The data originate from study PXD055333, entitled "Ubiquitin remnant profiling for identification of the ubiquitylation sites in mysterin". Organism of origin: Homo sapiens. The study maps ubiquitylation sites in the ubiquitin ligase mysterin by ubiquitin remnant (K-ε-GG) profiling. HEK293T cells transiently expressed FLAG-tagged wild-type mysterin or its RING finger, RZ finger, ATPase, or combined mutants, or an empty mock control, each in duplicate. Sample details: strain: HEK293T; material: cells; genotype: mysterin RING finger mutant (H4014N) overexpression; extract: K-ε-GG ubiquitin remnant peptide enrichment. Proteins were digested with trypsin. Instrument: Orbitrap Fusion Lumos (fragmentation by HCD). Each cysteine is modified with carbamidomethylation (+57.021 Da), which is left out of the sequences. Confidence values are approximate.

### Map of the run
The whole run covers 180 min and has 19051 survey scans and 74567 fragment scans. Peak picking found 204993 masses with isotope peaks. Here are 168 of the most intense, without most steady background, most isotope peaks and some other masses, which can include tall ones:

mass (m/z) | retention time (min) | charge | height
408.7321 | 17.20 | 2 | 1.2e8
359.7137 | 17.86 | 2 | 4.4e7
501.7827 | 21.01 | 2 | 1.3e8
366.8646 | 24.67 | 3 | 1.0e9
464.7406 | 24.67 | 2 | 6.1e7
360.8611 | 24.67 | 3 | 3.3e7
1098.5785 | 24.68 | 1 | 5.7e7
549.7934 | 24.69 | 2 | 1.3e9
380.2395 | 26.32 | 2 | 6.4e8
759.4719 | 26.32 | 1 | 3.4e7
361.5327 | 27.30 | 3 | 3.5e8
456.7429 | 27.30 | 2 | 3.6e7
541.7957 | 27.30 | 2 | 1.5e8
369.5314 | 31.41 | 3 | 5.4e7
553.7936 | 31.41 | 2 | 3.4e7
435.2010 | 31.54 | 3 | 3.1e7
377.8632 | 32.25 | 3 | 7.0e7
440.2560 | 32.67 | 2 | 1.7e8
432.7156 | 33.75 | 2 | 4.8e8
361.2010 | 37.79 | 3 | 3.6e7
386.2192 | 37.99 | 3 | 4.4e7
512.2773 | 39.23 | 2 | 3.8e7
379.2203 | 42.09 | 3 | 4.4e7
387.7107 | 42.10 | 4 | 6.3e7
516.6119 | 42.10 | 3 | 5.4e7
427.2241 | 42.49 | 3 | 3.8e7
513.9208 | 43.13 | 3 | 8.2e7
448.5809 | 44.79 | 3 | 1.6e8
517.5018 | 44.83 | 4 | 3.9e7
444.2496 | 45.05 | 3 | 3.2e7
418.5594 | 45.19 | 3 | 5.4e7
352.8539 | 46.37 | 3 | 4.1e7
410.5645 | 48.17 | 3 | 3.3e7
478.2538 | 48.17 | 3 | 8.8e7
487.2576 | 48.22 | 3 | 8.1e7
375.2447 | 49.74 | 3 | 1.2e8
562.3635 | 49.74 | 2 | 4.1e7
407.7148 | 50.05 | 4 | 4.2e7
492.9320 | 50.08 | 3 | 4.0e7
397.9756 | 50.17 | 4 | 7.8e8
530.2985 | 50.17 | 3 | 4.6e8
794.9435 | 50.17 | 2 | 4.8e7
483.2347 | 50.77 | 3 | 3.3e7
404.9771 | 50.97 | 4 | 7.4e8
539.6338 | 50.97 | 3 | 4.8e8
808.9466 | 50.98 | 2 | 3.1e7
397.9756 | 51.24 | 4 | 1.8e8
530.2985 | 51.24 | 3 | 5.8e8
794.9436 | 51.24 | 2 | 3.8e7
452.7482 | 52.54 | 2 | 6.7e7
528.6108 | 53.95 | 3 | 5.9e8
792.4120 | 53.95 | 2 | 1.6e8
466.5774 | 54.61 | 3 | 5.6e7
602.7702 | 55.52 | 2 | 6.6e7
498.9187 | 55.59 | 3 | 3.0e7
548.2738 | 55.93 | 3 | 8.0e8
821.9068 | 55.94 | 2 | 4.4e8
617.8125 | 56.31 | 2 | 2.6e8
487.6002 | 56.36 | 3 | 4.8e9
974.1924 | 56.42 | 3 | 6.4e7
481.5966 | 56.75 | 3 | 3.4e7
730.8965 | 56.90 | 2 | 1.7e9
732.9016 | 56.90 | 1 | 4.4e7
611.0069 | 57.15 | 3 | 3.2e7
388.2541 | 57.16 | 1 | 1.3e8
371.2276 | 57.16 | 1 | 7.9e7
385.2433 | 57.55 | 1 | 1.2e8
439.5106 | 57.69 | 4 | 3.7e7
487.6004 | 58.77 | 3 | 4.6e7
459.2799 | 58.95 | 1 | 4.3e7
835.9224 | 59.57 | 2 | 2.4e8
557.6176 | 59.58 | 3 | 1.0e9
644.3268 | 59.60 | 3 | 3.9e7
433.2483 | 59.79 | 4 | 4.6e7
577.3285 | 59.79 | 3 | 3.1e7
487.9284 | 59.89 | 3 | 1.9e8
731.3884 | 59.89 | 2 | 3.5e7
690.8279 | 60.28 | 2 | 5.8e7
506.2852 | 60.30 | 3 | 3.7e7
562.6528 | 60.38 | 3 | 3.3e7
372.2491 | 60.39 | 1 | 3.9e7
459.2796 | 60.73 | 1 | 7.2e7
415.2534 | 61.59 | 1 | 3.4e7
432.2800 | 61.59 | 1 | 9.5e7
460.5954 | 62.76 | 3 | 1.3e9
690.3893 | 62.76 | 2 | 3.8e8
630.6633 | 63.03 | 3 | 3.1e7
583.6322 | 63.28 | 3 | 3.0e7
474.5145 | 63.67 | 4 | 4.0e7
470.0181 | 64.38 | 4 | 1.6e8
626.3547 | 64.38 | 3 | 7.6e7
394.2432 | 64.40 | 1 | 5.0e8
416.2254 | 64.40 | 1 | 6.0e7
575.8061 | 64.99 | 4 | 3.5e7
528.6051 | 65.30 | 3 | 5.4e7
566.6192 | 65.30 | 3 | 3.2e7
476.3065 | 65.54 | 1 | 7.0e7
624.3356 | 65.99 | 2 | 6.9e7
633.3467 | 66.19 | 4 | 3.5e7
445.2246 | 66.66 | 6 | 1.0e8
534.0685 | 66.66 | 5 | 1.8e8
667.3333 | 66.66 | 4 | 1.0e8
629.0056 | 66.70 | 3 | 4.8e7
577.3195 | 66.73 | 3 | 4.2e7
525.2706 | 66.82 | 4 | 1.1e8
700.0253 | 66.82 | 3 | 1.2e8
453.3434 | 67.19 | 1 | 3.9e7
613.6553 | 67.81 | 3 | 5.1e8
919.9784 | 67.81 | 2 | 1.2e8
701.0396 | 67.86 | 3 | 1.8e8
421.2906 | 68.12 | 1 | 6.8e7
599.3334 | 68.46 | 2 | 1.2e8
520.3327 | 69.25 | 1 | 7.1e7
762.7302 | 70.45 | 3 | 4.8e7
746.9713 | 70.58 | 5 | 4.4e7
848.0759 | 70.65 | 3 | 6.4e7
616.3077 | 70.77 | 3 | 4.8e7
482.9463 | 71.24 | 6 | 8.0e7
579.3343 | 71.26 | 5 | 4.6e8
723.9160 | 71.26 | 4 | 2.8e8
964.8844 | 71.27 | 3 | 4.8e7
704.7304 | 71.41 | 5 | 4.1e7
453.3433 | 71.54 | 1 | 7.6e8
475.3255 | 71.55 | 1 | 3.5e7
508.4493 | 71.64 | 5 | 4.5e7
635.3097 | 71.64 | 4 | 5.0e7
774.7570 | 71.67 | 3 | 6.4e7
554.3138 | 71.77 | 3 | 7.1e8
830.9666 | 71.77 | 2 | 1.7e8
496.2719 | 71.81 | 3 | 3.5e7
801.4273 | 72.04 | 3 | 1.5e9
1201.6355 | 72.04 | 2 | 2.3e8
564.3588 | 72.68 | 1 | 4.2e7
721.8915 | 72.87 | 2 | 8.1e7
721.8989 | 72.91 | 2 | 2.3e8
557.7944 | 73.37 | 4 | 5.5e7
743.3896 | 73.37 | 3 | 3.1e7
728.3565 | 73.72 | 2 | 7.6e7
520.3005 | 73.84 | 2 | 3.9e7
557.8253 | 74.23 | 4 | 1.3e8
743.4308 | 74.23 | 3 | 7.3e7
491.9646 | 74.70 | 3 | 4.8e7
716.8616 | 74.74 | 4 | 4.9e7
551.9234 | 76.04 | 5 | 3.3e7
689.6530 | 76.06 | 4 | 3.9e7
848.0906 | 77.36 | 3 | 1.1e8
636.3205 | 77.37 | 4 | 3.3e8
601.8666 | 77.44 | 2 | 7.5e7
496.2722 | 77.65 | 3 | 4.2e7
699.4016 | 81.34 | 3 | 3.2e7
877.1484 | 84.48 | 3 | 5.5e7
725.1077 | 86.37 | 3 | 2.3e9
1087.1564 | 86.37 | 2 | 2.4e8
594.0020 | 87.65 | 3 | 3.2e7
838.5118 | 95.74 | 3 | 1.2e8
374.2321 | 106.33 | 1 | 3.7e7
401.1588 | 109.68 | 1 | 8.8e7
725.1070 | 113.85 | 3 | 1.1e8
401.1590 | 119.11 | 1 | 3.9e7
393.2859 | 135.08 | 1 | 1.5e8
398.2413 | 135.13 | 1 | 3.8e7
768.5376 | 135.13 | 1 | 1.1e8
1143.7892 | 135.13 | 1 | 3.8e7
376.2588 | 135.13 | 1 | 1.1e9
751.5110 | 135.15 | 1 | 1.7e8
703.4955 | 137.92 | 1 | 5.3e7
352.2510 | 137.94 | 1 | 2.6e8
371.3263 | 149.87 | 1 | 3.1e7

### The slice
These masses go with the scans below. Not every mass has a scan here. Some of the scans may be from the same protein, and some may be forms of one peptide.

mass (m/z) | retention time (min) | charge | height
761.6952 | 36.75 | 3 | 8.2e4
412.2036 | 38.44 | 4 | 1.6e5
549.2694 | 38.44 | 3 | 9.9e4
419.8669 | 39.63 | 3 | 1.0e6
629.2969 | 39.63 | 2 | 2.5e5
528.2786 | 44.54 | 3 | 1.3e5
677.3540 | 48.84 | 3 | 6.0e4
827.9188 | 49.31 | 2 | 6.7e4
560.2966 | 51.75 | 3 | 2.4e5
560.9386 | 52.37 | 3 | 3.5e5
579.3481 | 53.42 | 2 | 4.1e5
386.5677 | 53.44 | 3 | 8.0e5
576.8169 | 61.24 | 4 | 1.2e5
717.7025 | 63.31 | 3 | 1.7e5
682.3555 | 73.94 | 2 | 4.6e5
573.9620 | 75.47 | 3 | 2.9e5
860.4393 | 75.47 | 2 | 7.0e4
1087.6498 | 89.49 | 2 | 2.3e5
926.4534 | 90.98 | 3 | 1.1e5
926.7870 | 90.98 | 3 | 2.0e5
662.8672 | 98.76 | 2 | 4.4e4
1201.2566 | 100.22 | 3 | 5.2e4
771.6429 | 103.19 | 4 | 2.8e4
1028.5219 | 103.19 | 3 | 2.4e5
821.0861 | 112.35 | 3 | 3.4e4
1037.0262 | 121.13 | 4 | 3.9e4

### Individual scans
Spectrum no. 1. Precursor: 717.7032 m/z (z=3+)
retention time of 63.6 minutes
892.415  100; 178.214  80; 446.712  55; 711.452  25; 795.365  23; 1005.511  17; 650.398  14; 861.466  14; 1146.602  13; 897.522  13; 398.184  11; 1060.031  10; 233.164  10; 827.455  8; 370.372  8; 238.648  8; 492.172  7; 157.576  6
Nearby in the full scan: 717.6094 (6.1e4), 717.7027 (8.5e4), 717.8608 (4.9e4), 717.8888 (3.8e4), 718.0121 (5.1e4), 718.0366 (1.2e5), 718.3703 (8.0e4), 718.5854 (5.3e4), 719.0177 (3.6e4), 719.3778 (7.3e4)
Proposed sequence: LETK(+114.04)SLSSSVLPPSYASDR
Confidence: tentative
Alternatives: none
Source protein: RNA demethylase ALKBH5 (ALKBH5, Q6P6C2), if the peptide is right
Annotation:
398.184 → y7++
446.712 → y8++
795.365 → y7+
892.415 → y8+
1146.602 → b10+

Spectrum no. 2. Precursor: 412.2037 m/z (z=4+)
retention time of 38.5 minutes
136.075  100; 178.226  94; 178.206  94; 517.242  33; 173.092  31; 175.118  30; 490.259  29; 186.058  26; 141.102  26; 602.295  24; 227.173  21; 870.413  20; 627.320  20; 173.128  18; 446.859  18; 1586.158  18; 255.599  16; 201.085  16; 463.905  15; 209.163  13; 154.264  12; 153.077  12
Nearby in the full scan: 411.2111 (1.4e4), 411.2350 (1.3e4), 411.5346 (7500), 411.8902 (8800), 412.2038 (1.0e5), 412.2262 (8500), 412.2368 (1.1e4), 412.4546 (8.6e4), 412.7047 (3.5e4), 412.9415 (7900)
Proposed sequence: AEK(+114.04)GLYNEHTVDR
Confidence: confident
Alternatives: none
Source protein: RNA demethylase ALKBH5 (ALKBH5, Q6P6C2)
Annotation:
136.075 → Imm-Y
173.092 → a2+
175.118 → y1+
201.085 → b2+
490.259 → y4+
517.242 → y8++
602.295 → y10++
627.320 → y5+
870.413 → y7+

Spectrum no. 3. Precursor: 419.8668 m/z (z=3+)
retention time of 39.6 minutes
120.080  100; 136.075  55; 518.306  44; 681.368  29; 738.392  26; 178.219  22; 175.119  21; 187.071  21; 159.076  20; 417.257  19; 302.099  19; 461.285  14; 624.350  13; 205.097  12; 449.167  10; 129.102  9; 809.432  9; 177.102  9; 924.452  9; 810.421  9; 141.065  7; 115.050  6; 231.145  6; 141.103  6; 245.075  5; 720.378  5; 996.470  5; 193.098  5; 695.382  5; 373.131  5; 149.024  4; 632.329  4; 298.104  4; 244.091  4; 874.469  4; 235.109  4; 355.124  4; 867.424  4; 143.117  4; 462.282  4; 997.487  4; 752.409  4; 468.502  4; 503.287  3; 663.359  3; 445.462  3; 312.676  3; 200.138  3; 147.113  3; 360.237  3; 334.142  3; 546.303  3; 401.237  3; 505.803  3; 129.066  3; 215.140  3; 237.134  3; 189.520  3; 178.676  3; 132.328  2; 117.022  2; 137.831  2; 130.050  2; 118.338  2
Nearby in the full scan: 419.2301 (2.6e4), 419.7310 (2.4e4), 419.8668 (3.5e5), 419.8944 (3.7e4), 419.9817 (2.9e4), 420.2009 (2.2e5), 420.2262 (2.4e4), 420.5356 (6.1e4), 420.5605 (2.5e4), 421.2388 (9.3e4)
Proposed sequence: FGEDAGYTK(+114.04)R
Confidence: confident
Alternatives: none
Source protein: Ubiquitin thioesterase OTU1 (YOD1, Q5VVQ6)
Annotation:
120.080 → Imm-F
129.066 → int AG
136.075 → Imm-Y
159.076 → int GE-CO
175.119 → y1+
177.102 → a2+
187.071 → int GE
205.097 → b2+
244.091 → int DAG
245.075 → int ED
302.099 → int GED
334.142 → b3+
417.257 → y2+
449.167 → b4+
518.306 → y3+
663.359 → y4-H2O+
681.368 → y4+
720.378 → y5-H2O+
738.392 → y5+
809.432 → y6+
924.452 → y7+

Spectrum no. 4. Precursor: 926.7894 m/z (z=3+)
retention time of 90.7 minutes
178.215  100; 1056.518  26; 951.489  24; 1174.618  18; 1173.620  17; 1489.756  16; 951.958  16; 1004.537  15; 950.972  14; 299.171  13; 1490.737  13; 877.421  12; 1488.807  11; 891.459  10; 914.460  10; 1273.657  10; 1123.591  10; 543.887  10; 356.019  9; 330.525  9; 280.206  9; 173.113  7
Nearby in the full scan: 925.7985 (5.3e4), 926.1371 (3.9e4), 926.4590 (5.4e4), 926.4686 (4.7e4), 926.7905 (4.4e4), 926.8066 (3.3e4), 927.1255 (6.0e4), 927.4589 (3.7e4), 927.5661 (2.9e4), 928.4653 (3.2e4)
Proposed sequence: LGQYGFPNPEWSEVSEDAK(+114.04)QLIR via the M+1 peak
Confidence: tentative
Alternatives: none
Source protein: MAP kinase-activated protein kinase 3 (MAPKAPK3, Q16644), if the peptide is right
Annotation:
299.171 → b3+
877.421 → b8+
950.972 → y15++
1056.518 → y17++
1173.620 → y9+
1174.618 → y9+ iso1

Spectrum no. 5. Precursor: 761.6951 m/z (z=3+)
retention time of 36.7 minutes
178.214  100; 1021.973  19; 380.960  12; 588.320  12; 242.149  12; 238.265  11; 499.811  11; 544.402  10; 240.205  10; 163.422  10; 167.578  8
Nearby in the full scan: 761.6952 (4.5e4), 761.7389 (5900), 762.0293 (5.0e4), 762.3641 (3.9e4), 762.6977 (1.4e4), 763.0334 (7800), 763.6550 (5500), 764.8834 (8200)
Proposed sequence: LQQQQRPEDAEDGAEGGGK(+114.04)R
Confidence: tentative
Alternatives: none
Source protein: RNA cytosine C(5)-methyltransferase NSUN2 (NSUN2, Q08J23), if the peptide is right
Annotation:
242.149 → b2+
588.320 → y5+

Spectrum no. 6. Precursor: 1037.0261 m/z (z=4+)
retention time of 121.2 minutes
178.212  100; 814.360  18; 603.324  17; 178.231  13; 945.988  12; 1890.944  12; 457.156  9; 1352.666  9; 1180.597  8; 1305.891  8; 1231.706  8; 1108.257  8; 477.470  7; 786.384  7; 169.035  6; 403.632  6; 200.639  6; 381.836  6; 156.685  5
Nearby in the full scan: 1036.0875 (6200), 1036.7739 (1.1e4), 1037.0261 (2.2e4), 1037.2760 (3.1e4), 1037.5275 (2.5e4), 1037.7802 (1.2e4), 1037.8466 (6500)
Proposed sequence: LFGFKEDPFVFIPEDDPLFPPIEK(+114.04)FYALDPSFPR via the M+1 peak
Confidence: tentative
Alternatives: none
Source protein: RNA cytosine C(5)-methyltransferase NSUN2 (NSUN2, Q08J23), if the peptide is right
Annotation:
457.156 → int PEDD
603.324 → y5+
945.988 → y15++
1180.597 → b10+
1352.666 → y22++
1890.944 → y15+

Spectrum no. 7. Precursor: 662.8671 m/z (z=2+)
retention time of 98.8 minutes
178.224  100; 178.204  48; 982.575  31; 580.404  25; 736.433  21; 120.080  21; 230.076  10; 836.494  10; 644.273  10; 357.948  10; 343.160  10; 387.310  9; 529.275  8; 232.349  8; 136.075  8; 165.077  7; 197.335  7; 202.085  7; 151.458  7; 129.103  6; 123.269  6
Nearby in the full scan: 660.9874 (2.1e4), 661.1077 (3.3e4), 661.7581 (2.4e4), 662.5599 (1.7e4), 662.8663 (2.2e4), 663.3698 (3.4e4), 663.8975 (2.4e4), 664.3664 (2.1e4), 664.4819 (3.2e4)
Proposed sequence: NDIFVFLLSTR
Confidence: fairly confident
Alternatives: none
Source protein: Chromatin-remodeling ATPase INO80 (INO80, Q9ULG1)
Annotation:
120.080 → Imm-F
202.085 → a2+
230.076 → b2+
343.160 → b3+
736.433 → y6+
982.575 → y8+

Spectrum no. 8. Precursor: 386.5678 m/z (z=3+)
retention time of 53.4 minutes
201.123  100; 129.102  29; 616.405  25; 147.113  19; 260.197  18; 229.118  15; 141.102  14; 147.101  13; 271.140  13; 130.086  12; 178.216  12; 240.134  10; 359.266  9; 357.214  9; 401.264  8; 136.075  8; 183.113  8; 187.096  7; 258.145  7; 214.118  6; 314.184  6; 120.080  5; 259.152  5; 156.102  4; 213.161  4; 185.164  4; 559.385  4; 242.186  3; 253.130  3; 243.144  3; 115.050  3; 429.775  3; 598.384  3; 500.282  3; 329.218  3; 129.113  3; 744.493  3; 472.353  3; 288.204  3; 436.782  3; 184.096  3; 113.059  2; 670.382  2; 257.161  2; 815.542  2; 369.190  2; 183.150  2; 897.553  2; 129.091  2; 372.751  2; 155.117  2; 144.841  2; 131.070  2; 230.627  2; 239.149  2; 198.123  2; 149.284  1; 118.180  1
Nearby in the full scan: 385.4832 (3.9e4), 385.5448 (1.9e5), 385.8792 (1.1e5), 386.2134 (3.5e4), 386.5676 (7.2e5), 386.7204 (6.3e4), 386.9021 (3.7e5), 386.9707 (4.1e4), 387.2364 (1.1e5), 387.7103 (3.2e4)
Proposed sequence: DLAK(+114.04)GSIVLK
Confidence: confident
Alternatives: none
Source protein: RNA cytosine C(5)-methyltransferase NSUN2 (NSUN2, Q08J23)
Annotation:
129.102 → y1-H2O+
130.086 → y1-NH3+
147.113 → y1+
185.164 → int IV-CO
201.123 → a2+
213.161 → int IV
229.118 → b2+
240.134 → int GSI-H2O
242.186 → y2-H2O+
258.145 → int GSI
260.197 → y2+
314.184 → int AK(+114.04)
357.214 → int GSIV
359.266 → y3+
429.775 → y7++
472.353 → y4+
500.282 → int K(+114.04)GSI
559.385 → y5+
616.405 → y6+

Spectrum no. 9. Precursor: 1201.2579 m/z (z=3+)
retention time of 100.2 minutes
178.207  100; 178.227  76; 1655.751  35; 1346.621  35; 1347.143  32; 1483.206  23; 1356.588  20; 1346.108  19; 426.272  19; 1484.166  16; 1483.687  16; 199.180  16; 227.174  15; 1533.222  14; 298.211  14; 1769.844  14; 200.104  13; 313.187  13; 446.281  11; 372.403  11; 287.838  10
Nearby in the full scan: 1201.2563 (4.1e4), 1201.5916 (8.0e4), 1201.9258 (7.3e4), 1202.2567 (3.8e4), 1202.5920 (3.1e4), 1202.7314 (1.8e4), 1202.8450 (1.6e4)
Proposed sequence: LIAQIVASDPDFYSEAILGK(+114.04)TNQEYCDWIK
Confidence: tentative
Alternatives: none
Source protein: Ubiquitin thioesterase OTU1 (YOD1, Q5VVQ6), if the peptide is right
Annotation:
199.180 → a2+
227.174 → b2+
298.211 → b3+
313.187 → int IAQ
426.272 → b4+
446.281 → y3+
1346.108 → y21++
1346.621 → y21++ iso1
1356.588 → y10+
1655.751 → y12+

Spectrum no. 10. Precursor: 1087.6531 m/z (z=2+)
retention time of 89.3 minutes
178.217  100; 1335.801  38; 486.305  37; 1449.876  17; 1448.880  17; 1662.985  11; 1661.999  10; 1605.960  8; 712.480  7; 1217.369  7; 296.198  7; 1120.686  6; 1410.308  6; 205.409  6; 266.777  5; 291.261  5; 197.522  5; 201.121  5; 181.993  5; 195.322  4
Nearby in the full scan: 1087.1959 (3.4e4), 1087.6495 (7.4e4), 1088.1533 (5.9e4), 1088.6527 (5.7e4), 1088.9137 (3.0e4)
Proposed sequence: not identified

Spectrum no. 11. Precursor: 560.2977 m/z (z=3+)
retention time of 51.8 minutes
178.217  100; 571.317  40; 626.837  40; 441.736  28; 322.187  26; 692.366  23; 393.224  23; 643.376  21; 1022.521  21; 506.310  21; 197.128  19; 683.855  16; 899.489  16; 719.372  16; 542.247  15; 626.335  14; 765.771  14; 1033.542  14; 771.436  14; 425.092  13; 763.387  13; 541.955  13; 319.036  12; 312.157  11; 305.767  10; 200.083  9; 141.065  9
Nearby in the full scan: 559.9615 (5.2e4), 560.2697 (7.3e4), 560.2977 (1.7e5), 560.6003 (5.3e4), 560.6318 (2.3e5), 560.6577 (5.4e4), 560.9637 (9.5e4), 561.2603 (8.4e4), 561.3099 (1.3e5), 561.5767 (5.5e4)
Proposed sequence: (-17.03)-QLANQK(+114.04)QQHLAFR
Confidence: confident
Alternatives: none
Source protein: Pre-rRNA-processing protein TSR1 homolog (TSR1, Q2NL82)
Annotation:
197.128 → a2+
322.187 → y2+
393.224 → y3+
441.736 → y7-NH3++
506.310 → y4+
571.317 → y8++
626.335 → y5-NH3+
626.837 → y9-NH3++
643.376 → y5+
683.855 → y10-NH3++
692.366 → y10++
719.372 → y11-NH3++
763.387 → b6-NH3+
771.436 → y6+
899.489 → y7+

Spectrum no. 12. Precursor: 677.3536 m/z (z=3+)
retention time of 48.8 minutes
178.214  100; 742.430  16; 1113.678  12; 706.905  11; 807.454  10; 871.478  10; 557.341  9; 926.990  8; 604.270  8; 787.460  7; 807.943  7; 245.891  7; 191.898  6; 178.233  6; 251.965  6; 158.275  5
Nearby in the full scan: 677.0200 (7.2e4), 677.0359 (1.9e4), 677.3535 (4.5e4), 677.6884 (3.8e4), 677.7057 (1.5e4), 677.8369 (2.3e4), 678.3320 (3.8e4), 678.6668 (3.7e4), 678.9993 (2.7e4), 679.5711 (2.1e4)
Proposed sequence: SAEEEAADLPTKPTK(+114.04)ISK via the M+1 peak
Confidence: leaning
Alternatives: SAEEEAADLPTKPTKISK(+114.04) via the M+1 peak (doubtful); SAEEEAADLPTK(+114.04)PTKISK via the M+1 peak (doubtful)
The peaks do not settle the modification site.
Source protein: PEST proteolytic signal-containing nuclear protein (PCNP, Q8WW12)
Annotation, taking the likeliest candidate:
557.341 → y9++
706.905 → y12++
742.430 → y13++
787.460 → y6+
871.478 → y15++
926.990 → y16-H2O++
1113.678 → y9+

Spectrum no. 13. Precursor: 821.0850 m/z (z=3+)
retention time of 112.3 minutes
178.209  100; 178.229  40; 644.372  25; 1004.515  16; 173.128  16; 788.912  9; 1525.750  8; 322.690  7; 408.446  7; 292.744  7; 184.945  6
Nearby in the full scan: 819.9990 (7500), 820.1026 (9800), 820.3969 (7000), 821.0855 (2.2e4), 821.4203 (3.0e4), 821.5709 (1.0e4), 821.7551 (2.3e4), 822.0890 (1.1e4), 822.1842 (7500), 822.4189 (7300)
Proposed sequence: SLFDYFLTDLK(+114.04)CSLPATLSR
Confidence: tentative
Alternatives: none
Source protein: Fructose-2,6-bisphosphatase TIGAR (TIGAR, Q9NQ88), if the peptide is right
Annotation:
173.128 → a2+
322.690 → y6++
644.372 → y6+
1004.515 → y9+

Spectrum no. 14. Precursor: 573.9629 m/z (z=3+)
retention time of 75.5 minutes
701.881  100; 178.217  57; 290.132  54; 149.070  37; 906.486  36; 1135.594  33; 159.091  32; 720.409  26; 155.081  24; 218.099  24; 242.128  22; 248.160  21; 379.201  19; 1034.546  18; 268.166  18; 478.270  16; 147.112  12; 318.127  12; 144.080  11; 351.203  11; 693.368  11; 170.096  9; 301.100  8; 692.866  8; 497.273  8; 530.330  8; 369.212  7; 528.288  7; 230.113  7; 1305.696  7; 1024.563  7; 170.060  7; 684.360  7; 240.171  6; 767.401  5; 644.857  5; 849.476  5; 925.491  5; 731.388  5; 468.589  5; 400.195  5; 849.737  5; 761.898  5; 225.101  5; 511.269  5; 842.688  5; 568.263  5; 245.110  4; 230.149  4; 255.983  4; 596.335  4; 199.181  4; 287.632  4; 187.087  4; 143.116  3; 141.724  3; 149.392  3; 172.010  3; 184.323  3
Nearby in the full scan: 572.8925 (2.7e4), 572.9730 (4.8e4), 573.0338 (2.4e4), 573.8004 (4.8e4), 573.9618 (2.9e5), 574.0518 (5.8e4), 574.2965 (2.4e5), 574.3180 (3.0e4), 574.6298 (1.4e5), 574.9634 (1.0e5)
Proposed sequence: WMPGITQWK(+114.04)VMTK
Confidence: confident
Alternatives: none
Source protein: RNA cytosine C(5)-methyltransferase NSUN2 (NSUN2, Q08J23)
Annotation:
147.112 → y1+
155.081 → int PG
159.091 → Imm-W
230.113 → int TQ
230.149 → y2-H2O+
248.160 → y2+
268.166 → int PGI
290.132 → a2+
318.127 → b2+
369.212 → int PGIT
379.201 → y3+
478.270 → y4+
497.273 → int PGITQ
693.368 → y11-NH3++
701.881 → y11++
720.409 → y5+
767.401 → y12++
906.486 → y6+
1034.546 → y7+
1135.594 → y8+
1305.696 → y10+

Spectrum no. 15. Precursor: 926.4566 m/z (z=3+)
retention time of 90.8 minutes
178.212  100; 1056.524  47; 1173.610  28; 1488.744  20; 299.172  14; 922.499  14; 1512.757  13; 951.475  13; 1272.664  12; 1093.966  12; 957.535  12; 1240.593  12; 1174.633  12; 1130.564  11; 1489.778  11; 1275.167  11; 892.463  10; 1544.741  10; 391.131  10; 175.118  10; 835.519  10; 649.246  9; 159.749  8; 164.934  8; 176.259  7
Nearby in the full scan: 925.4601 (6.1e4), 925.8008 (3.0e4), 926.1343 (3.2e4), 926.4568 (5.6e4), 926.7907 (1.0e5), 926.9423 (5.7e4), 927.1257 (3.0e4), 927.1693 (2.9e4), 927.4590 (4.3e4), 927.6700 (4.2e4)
Proposed sequence: LGQYGFPNPEWSEVSEDAK(+114.04)QLIR
Confidence: fairly confident
Alternatives: none
Source protein: MAP kinase-activated protein kinase 3 (MAPKAPK3, Q16644)
Annotation:
175.118 → y1+
299.172 → b3+
957.535 → y7+
1056.524 → y17++
1173.610 → y9+
1272.664 → y10+
1488.744 → y12+

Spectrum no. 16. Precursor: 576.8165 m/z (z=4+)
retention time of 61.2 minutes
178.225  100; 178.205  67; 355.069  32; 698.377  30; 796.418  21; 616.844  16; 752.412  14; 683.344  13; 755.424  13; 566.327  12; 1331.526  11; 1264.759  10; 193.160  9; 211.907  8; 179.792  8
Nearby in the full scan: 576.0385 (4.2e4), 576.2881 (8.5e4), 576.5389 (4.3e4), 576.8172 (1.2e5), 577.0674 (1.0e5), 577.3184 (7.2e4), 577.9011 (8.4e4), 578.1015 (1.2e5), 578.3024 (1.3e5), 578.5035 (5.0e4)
Proposed sequence: DVKPENLLYTSK(+114.04)EKDAVLK
Confidence: tentative
Alternatives: DVKPENLLYTSKEK(+114.04)DAVLK (doubtful); DVKPENLLYTSKEKDAVLK(+114.04) (doubtful)
The peaks do not settle the modification site.
Source protein: MAP kinase-activated protein kinase 3 (MAPKAPK3, Q16644)
Annotation, taking the likeliest candidate:
566.327 → y9++
616.844 → y10++
683.344 → b6+
698.377 → y11++
796.418 → b7+

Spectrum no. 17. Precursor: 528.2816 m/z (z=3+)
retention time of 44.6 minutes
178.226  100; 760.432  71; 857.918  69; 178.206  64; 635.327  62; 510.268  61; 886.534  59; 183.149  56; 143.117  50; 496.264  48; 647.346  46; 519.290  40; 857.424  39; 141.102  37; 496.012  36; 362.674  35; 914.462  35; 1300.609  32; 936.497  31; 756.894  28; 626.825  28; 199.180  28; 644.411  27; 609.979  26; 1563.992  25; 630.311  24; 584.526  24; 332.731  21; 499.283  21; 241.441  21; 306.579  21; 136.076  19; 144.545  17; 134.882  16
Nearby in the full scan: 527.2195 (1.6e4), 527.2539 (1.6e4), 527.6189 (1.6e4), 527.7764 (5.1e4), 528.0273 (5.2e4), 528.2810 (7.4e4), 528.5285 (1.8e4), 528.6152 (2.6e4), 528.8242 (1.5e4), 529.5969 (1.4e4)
Proposed sequence: AK(+114.04)DGTHVLQGLSSR
Confidence: fairly confident
Alternatives: none
Source protein: Ubiquitin thioesterase OTU1 (YOD1, Q5VVQ6)
Annotation:
362.674 → b6++
519.290 → y5+
626.825 → y12-NH3++
630.311 → y6-NH3+
635.327 → y12++
647.346 → y6+
760.432 → y7+
936.497 → b8+

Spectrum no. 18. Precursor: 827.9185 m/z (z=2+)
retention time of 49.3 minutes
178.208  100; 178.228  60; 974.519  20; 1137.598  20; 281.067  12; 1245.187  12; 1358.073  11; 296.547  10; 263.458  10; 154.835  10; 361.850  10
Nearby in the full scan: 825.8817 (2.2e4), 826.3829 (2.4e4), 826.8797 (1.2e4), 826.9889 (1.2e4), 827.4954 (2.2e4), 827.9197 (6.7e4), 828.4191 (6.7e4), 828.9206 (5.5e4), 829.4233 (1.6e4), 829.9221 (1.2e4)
Proposed sequence: LSSETYSQAK(+114.04)DLAK
Confidence: tentative
Alternatives: LSSETYSQAKDLAK(+114.04) (doubtful)
The peaks do not settle the modification site.
Source protein: RNA cytosine C(5)-methyltransferase NSUN2 (NSUN2, Q08J23), if the peptide is right
Annotation, taking the likeliest candidate:
974.519 → y8+
1137.598 → y9+

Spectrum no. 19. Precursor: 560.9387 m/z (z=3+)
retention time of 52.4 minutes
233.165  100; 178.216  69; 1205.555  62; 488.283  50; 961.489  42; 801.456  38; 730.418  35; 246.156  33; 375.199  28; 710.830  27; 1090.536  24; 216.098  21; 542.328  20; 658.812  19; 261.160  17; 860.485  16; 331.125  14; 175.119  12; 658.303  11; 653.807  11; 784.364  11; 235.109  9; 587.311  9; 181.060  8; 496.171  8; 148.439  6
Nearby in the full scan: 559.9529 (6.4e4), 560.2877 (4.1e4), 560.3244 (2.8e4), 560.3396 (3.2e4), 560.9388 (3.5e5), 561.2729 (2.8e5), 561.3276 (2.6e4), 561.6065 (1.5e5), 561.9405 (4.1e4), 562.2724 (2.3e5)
Proposed sequence: LFSQDECAK(+114.04)IEAR
Confidence: confident
Alternatives: none
Source protein: RNA demethylase ALKBH5 (ALKBH5, Q6P6C2)
Annotation:
175.119 → y1+
216.098 → int SQ
233.165 → a2+
235.109 → int FS
246.156 → y2+
261.160 → b2+
331.125 → int SQD
375.199 → y3+
488.283 → y4+
653.807 → b10++
658.303 → y10-H2O++
710.830 → y11++
730.418 → y5+
784.364 → y12++
801.456 → y6+
961.489 → y7+
1090.536 → y8+
1205.555 → y9+

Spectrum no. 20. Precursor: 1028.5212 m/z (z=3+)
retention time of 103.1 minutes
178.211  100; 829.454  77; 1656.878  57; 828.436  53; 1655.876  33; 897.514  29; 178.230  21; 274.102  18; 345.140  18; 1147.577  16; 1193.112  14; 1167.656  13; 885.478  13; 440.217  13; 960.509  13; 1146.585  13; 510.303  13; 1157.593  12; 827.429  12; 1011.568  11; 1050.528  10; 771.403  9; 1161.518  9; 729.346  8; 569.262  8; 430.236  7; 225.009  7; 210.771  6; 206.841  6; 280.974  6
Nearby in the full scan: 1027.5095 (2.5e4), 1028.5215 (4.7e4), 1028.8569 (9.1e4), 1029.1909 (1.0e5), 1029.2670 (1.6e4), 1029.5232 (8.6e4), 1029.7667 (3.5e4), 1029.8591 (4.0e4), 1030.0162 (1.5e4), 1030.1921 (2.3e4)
Proposed sequence: SEGALELADVSNELPGLK(+114.04)WMPGITQWK
Confidence: fairly confident
Alternatives: none
Source protein: RNA cytosine C(5)-methyltransferase NSUN2 (NSUN2, Q08J23)
Annotation:
274.102 → b3+
345.140 → b4+
440.217 → b5-H2O+
510.303 → int PGLK(+114.04)
569.262 → b6-H2O+
771.403 → b8+
827.429 → int PGLK(+114.04)WM
828.436 → y13++
829.454 → y7+
960.509 → y8+
1146.585 → y9+
1655.876 → y13+
1656.878 → y13+ iso1

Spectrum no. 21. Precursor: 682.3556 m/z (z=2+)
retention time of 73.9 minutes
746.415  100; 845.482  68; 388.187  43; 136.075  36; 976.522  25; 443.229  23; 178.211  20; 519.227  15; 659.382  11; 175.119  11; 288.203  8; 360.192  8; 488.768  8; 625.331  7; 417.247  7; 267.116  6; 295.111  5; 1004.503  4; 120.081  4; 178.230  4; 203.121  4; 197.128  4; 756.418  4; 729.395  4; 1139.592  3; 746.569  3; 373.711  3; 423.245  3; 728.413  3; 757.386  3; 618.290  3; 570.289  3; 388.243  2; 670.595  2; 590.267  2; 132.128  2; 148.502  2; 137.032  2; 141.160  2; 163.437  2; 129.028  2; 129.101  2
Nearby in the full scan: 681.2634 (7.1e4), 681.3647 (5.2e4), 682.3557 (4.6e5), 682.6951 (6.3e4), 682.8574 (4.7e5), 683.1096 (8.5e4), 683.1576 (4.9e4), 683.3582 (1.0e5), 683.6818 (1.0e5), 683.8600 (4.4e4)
Proposed sequence: (-17.03)-QLYMVSK(+114.04)ELR
Confidence: confident
Alternatives: none
Source protein: RNA cytosine C(5)-methyltransferase NSUN2 (NSUN2, Q08J23)
Annotation:
136.075 → Imm-Y
175.119 → y1+
197.128 → a2+
267.116 → int YM-CO
288.203 → y2+
295.111 → int YM
360.192 → a3+
373.711 → y5++
388.187 → b3+
417.247 → y3+
423.245 → y6++
488.768 → y7++
519.227 → b4+
618.290 → b5+
659.382 → y4+
729.395 → y5-NH3+
746.415 → y5+
845.482 → y6+
976.522 → y7+
1139.592 → y8+

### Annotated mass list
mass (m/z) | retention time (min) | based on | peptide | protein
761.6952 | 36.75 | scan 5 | LQQQQRPEDAEDGAEGGGK(+114.04)R (uncertain) | NSUN2, if the peptide is right
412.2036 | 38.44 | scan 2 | AEK(+114.04)GLYNEHTVDR | ALKBH5
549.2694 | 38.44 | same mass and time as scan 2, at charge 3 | AEK(+114.04)GLYNEHTVDR | ALKBH5
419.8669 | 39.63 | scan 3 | FGEDAGYTK(+114.04)R | YOD1
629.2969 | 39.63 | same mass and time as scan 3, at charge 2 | FGEDAGYTK(+114.04)R | YOD1
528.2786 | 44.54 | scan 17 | AK(+114.04)DGTHVLQGLSSR | YOD1
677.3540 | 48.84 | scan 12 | SAEEEAADLPTKPTK(+114.04)ISK via the M+1 peak (site uncertain) | PCNP
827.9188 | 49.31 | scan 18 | LSSETYSQAK(+114.04)DLAK (uncertain) | NSUN2, if the peptide is right
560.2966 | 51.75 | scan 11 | (-17.03)-QLANQK(+114.04)QQHLAFR | TSR1
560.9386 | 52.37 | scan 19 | LFSQDECAK(+114.04)IEAR | ALKBH5
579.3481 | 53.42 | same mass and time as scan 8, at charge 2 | DLAK(+114.04)GSIVLK | NSUN2
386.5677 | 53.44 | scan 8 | DLAK(+114.04)GSIVLK | NSUN2
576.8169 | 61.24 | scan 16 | DVKPENLLYTSK(+114.04)EKDAVLK (site uncertain) | MAPKAPK3
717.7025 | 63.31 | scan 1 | LETK(+114.04)SLSSSVLPPSYASDR (uncertain) | ALKBH5, if the peptide is right
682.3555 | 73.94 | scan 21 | (-17.03)-QLYMVSK(+114.04)ELR | NSUN2
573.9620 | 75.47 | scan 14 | WMPGITQWK(+114.04)VMTK | NSUN2
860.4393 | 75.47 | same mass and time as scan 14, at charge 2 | WMPGITQWK(+114.04)VMTK | NSUN2
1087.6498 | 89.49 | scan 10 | not assigned | -
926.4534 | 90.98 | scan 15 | LGQYGFPNPEWSEVSEDAK(+114.04)QLIR | MAPKAPK3
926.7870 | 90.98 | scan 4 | LGQYGFPNPEWSEVSEDAK(+114.04)QLIR via the M+1 peak (uncertain) | MAPKAPK3, if the peptide is right
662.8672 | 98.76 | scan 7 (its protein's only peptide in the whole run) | NDIFVFLLSTR | INO80 (rests on one peptide)
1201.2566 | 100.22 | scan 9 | LIAQIVASDPDFYSEAILGK(+114.04)TNQEYCDWIK (uncertain) | YOD1, if the peptide is right
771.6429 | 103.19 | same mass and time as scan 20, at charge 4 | SEGALELADVSNELPGLK(+114.04)WMPGITQWK | NSUN2
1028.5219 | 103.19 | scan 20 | SEGALELADVSNELPGLK(+114.04)WMPGITQWK | NSUN2
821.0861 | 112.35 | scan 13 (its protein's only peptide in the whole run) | SLFDYFLTDLK(+114.04)CSLPATLSR (uncertain) | TIGAR, if the peptide is right (rests on one peptide)
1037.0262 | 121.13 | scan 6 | LFGFKEDPFVFIPEDDPLFPPIEK(+114.04)FYALDPSFPR via the M+1 peak (uncertain) | NSUN2, if the peptide is right

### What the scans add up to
- Scans 2 and 19: 2 peptides of RNA demethylase ALKBH5 (ALKBH5, Q6P6C2). These scans cover residues 94-106 and 114-126 of its 394 residues. Scan 1 may belong here too.
- Scans 3 and 17: 2 peptides of Ubiquitin thioesterase OTU1 (YOD1, Q5VVQ6). These scans cover residues 53-66 and 249-258 of its 348 residues. Scan 9 may belong here too.
- Scans 8, 14, 20 and 21: 4 peptides of RNA cytosine C(5)-methyltransferase NSUN2 (NSUN2, Q08J23). These scans cover residues 339-369, 559-568 and 651-660 of its 767 residues. Scans 5, 6 and 18 may belong here too.
- Scans 15 and 16: 2 peptides of MAP kinase-activated protein kinase 3 (MAPKAPK3, Q16644). These scans cover residues 166-184 and 260-282 of its 382 residues. Scan 4 may belong here too.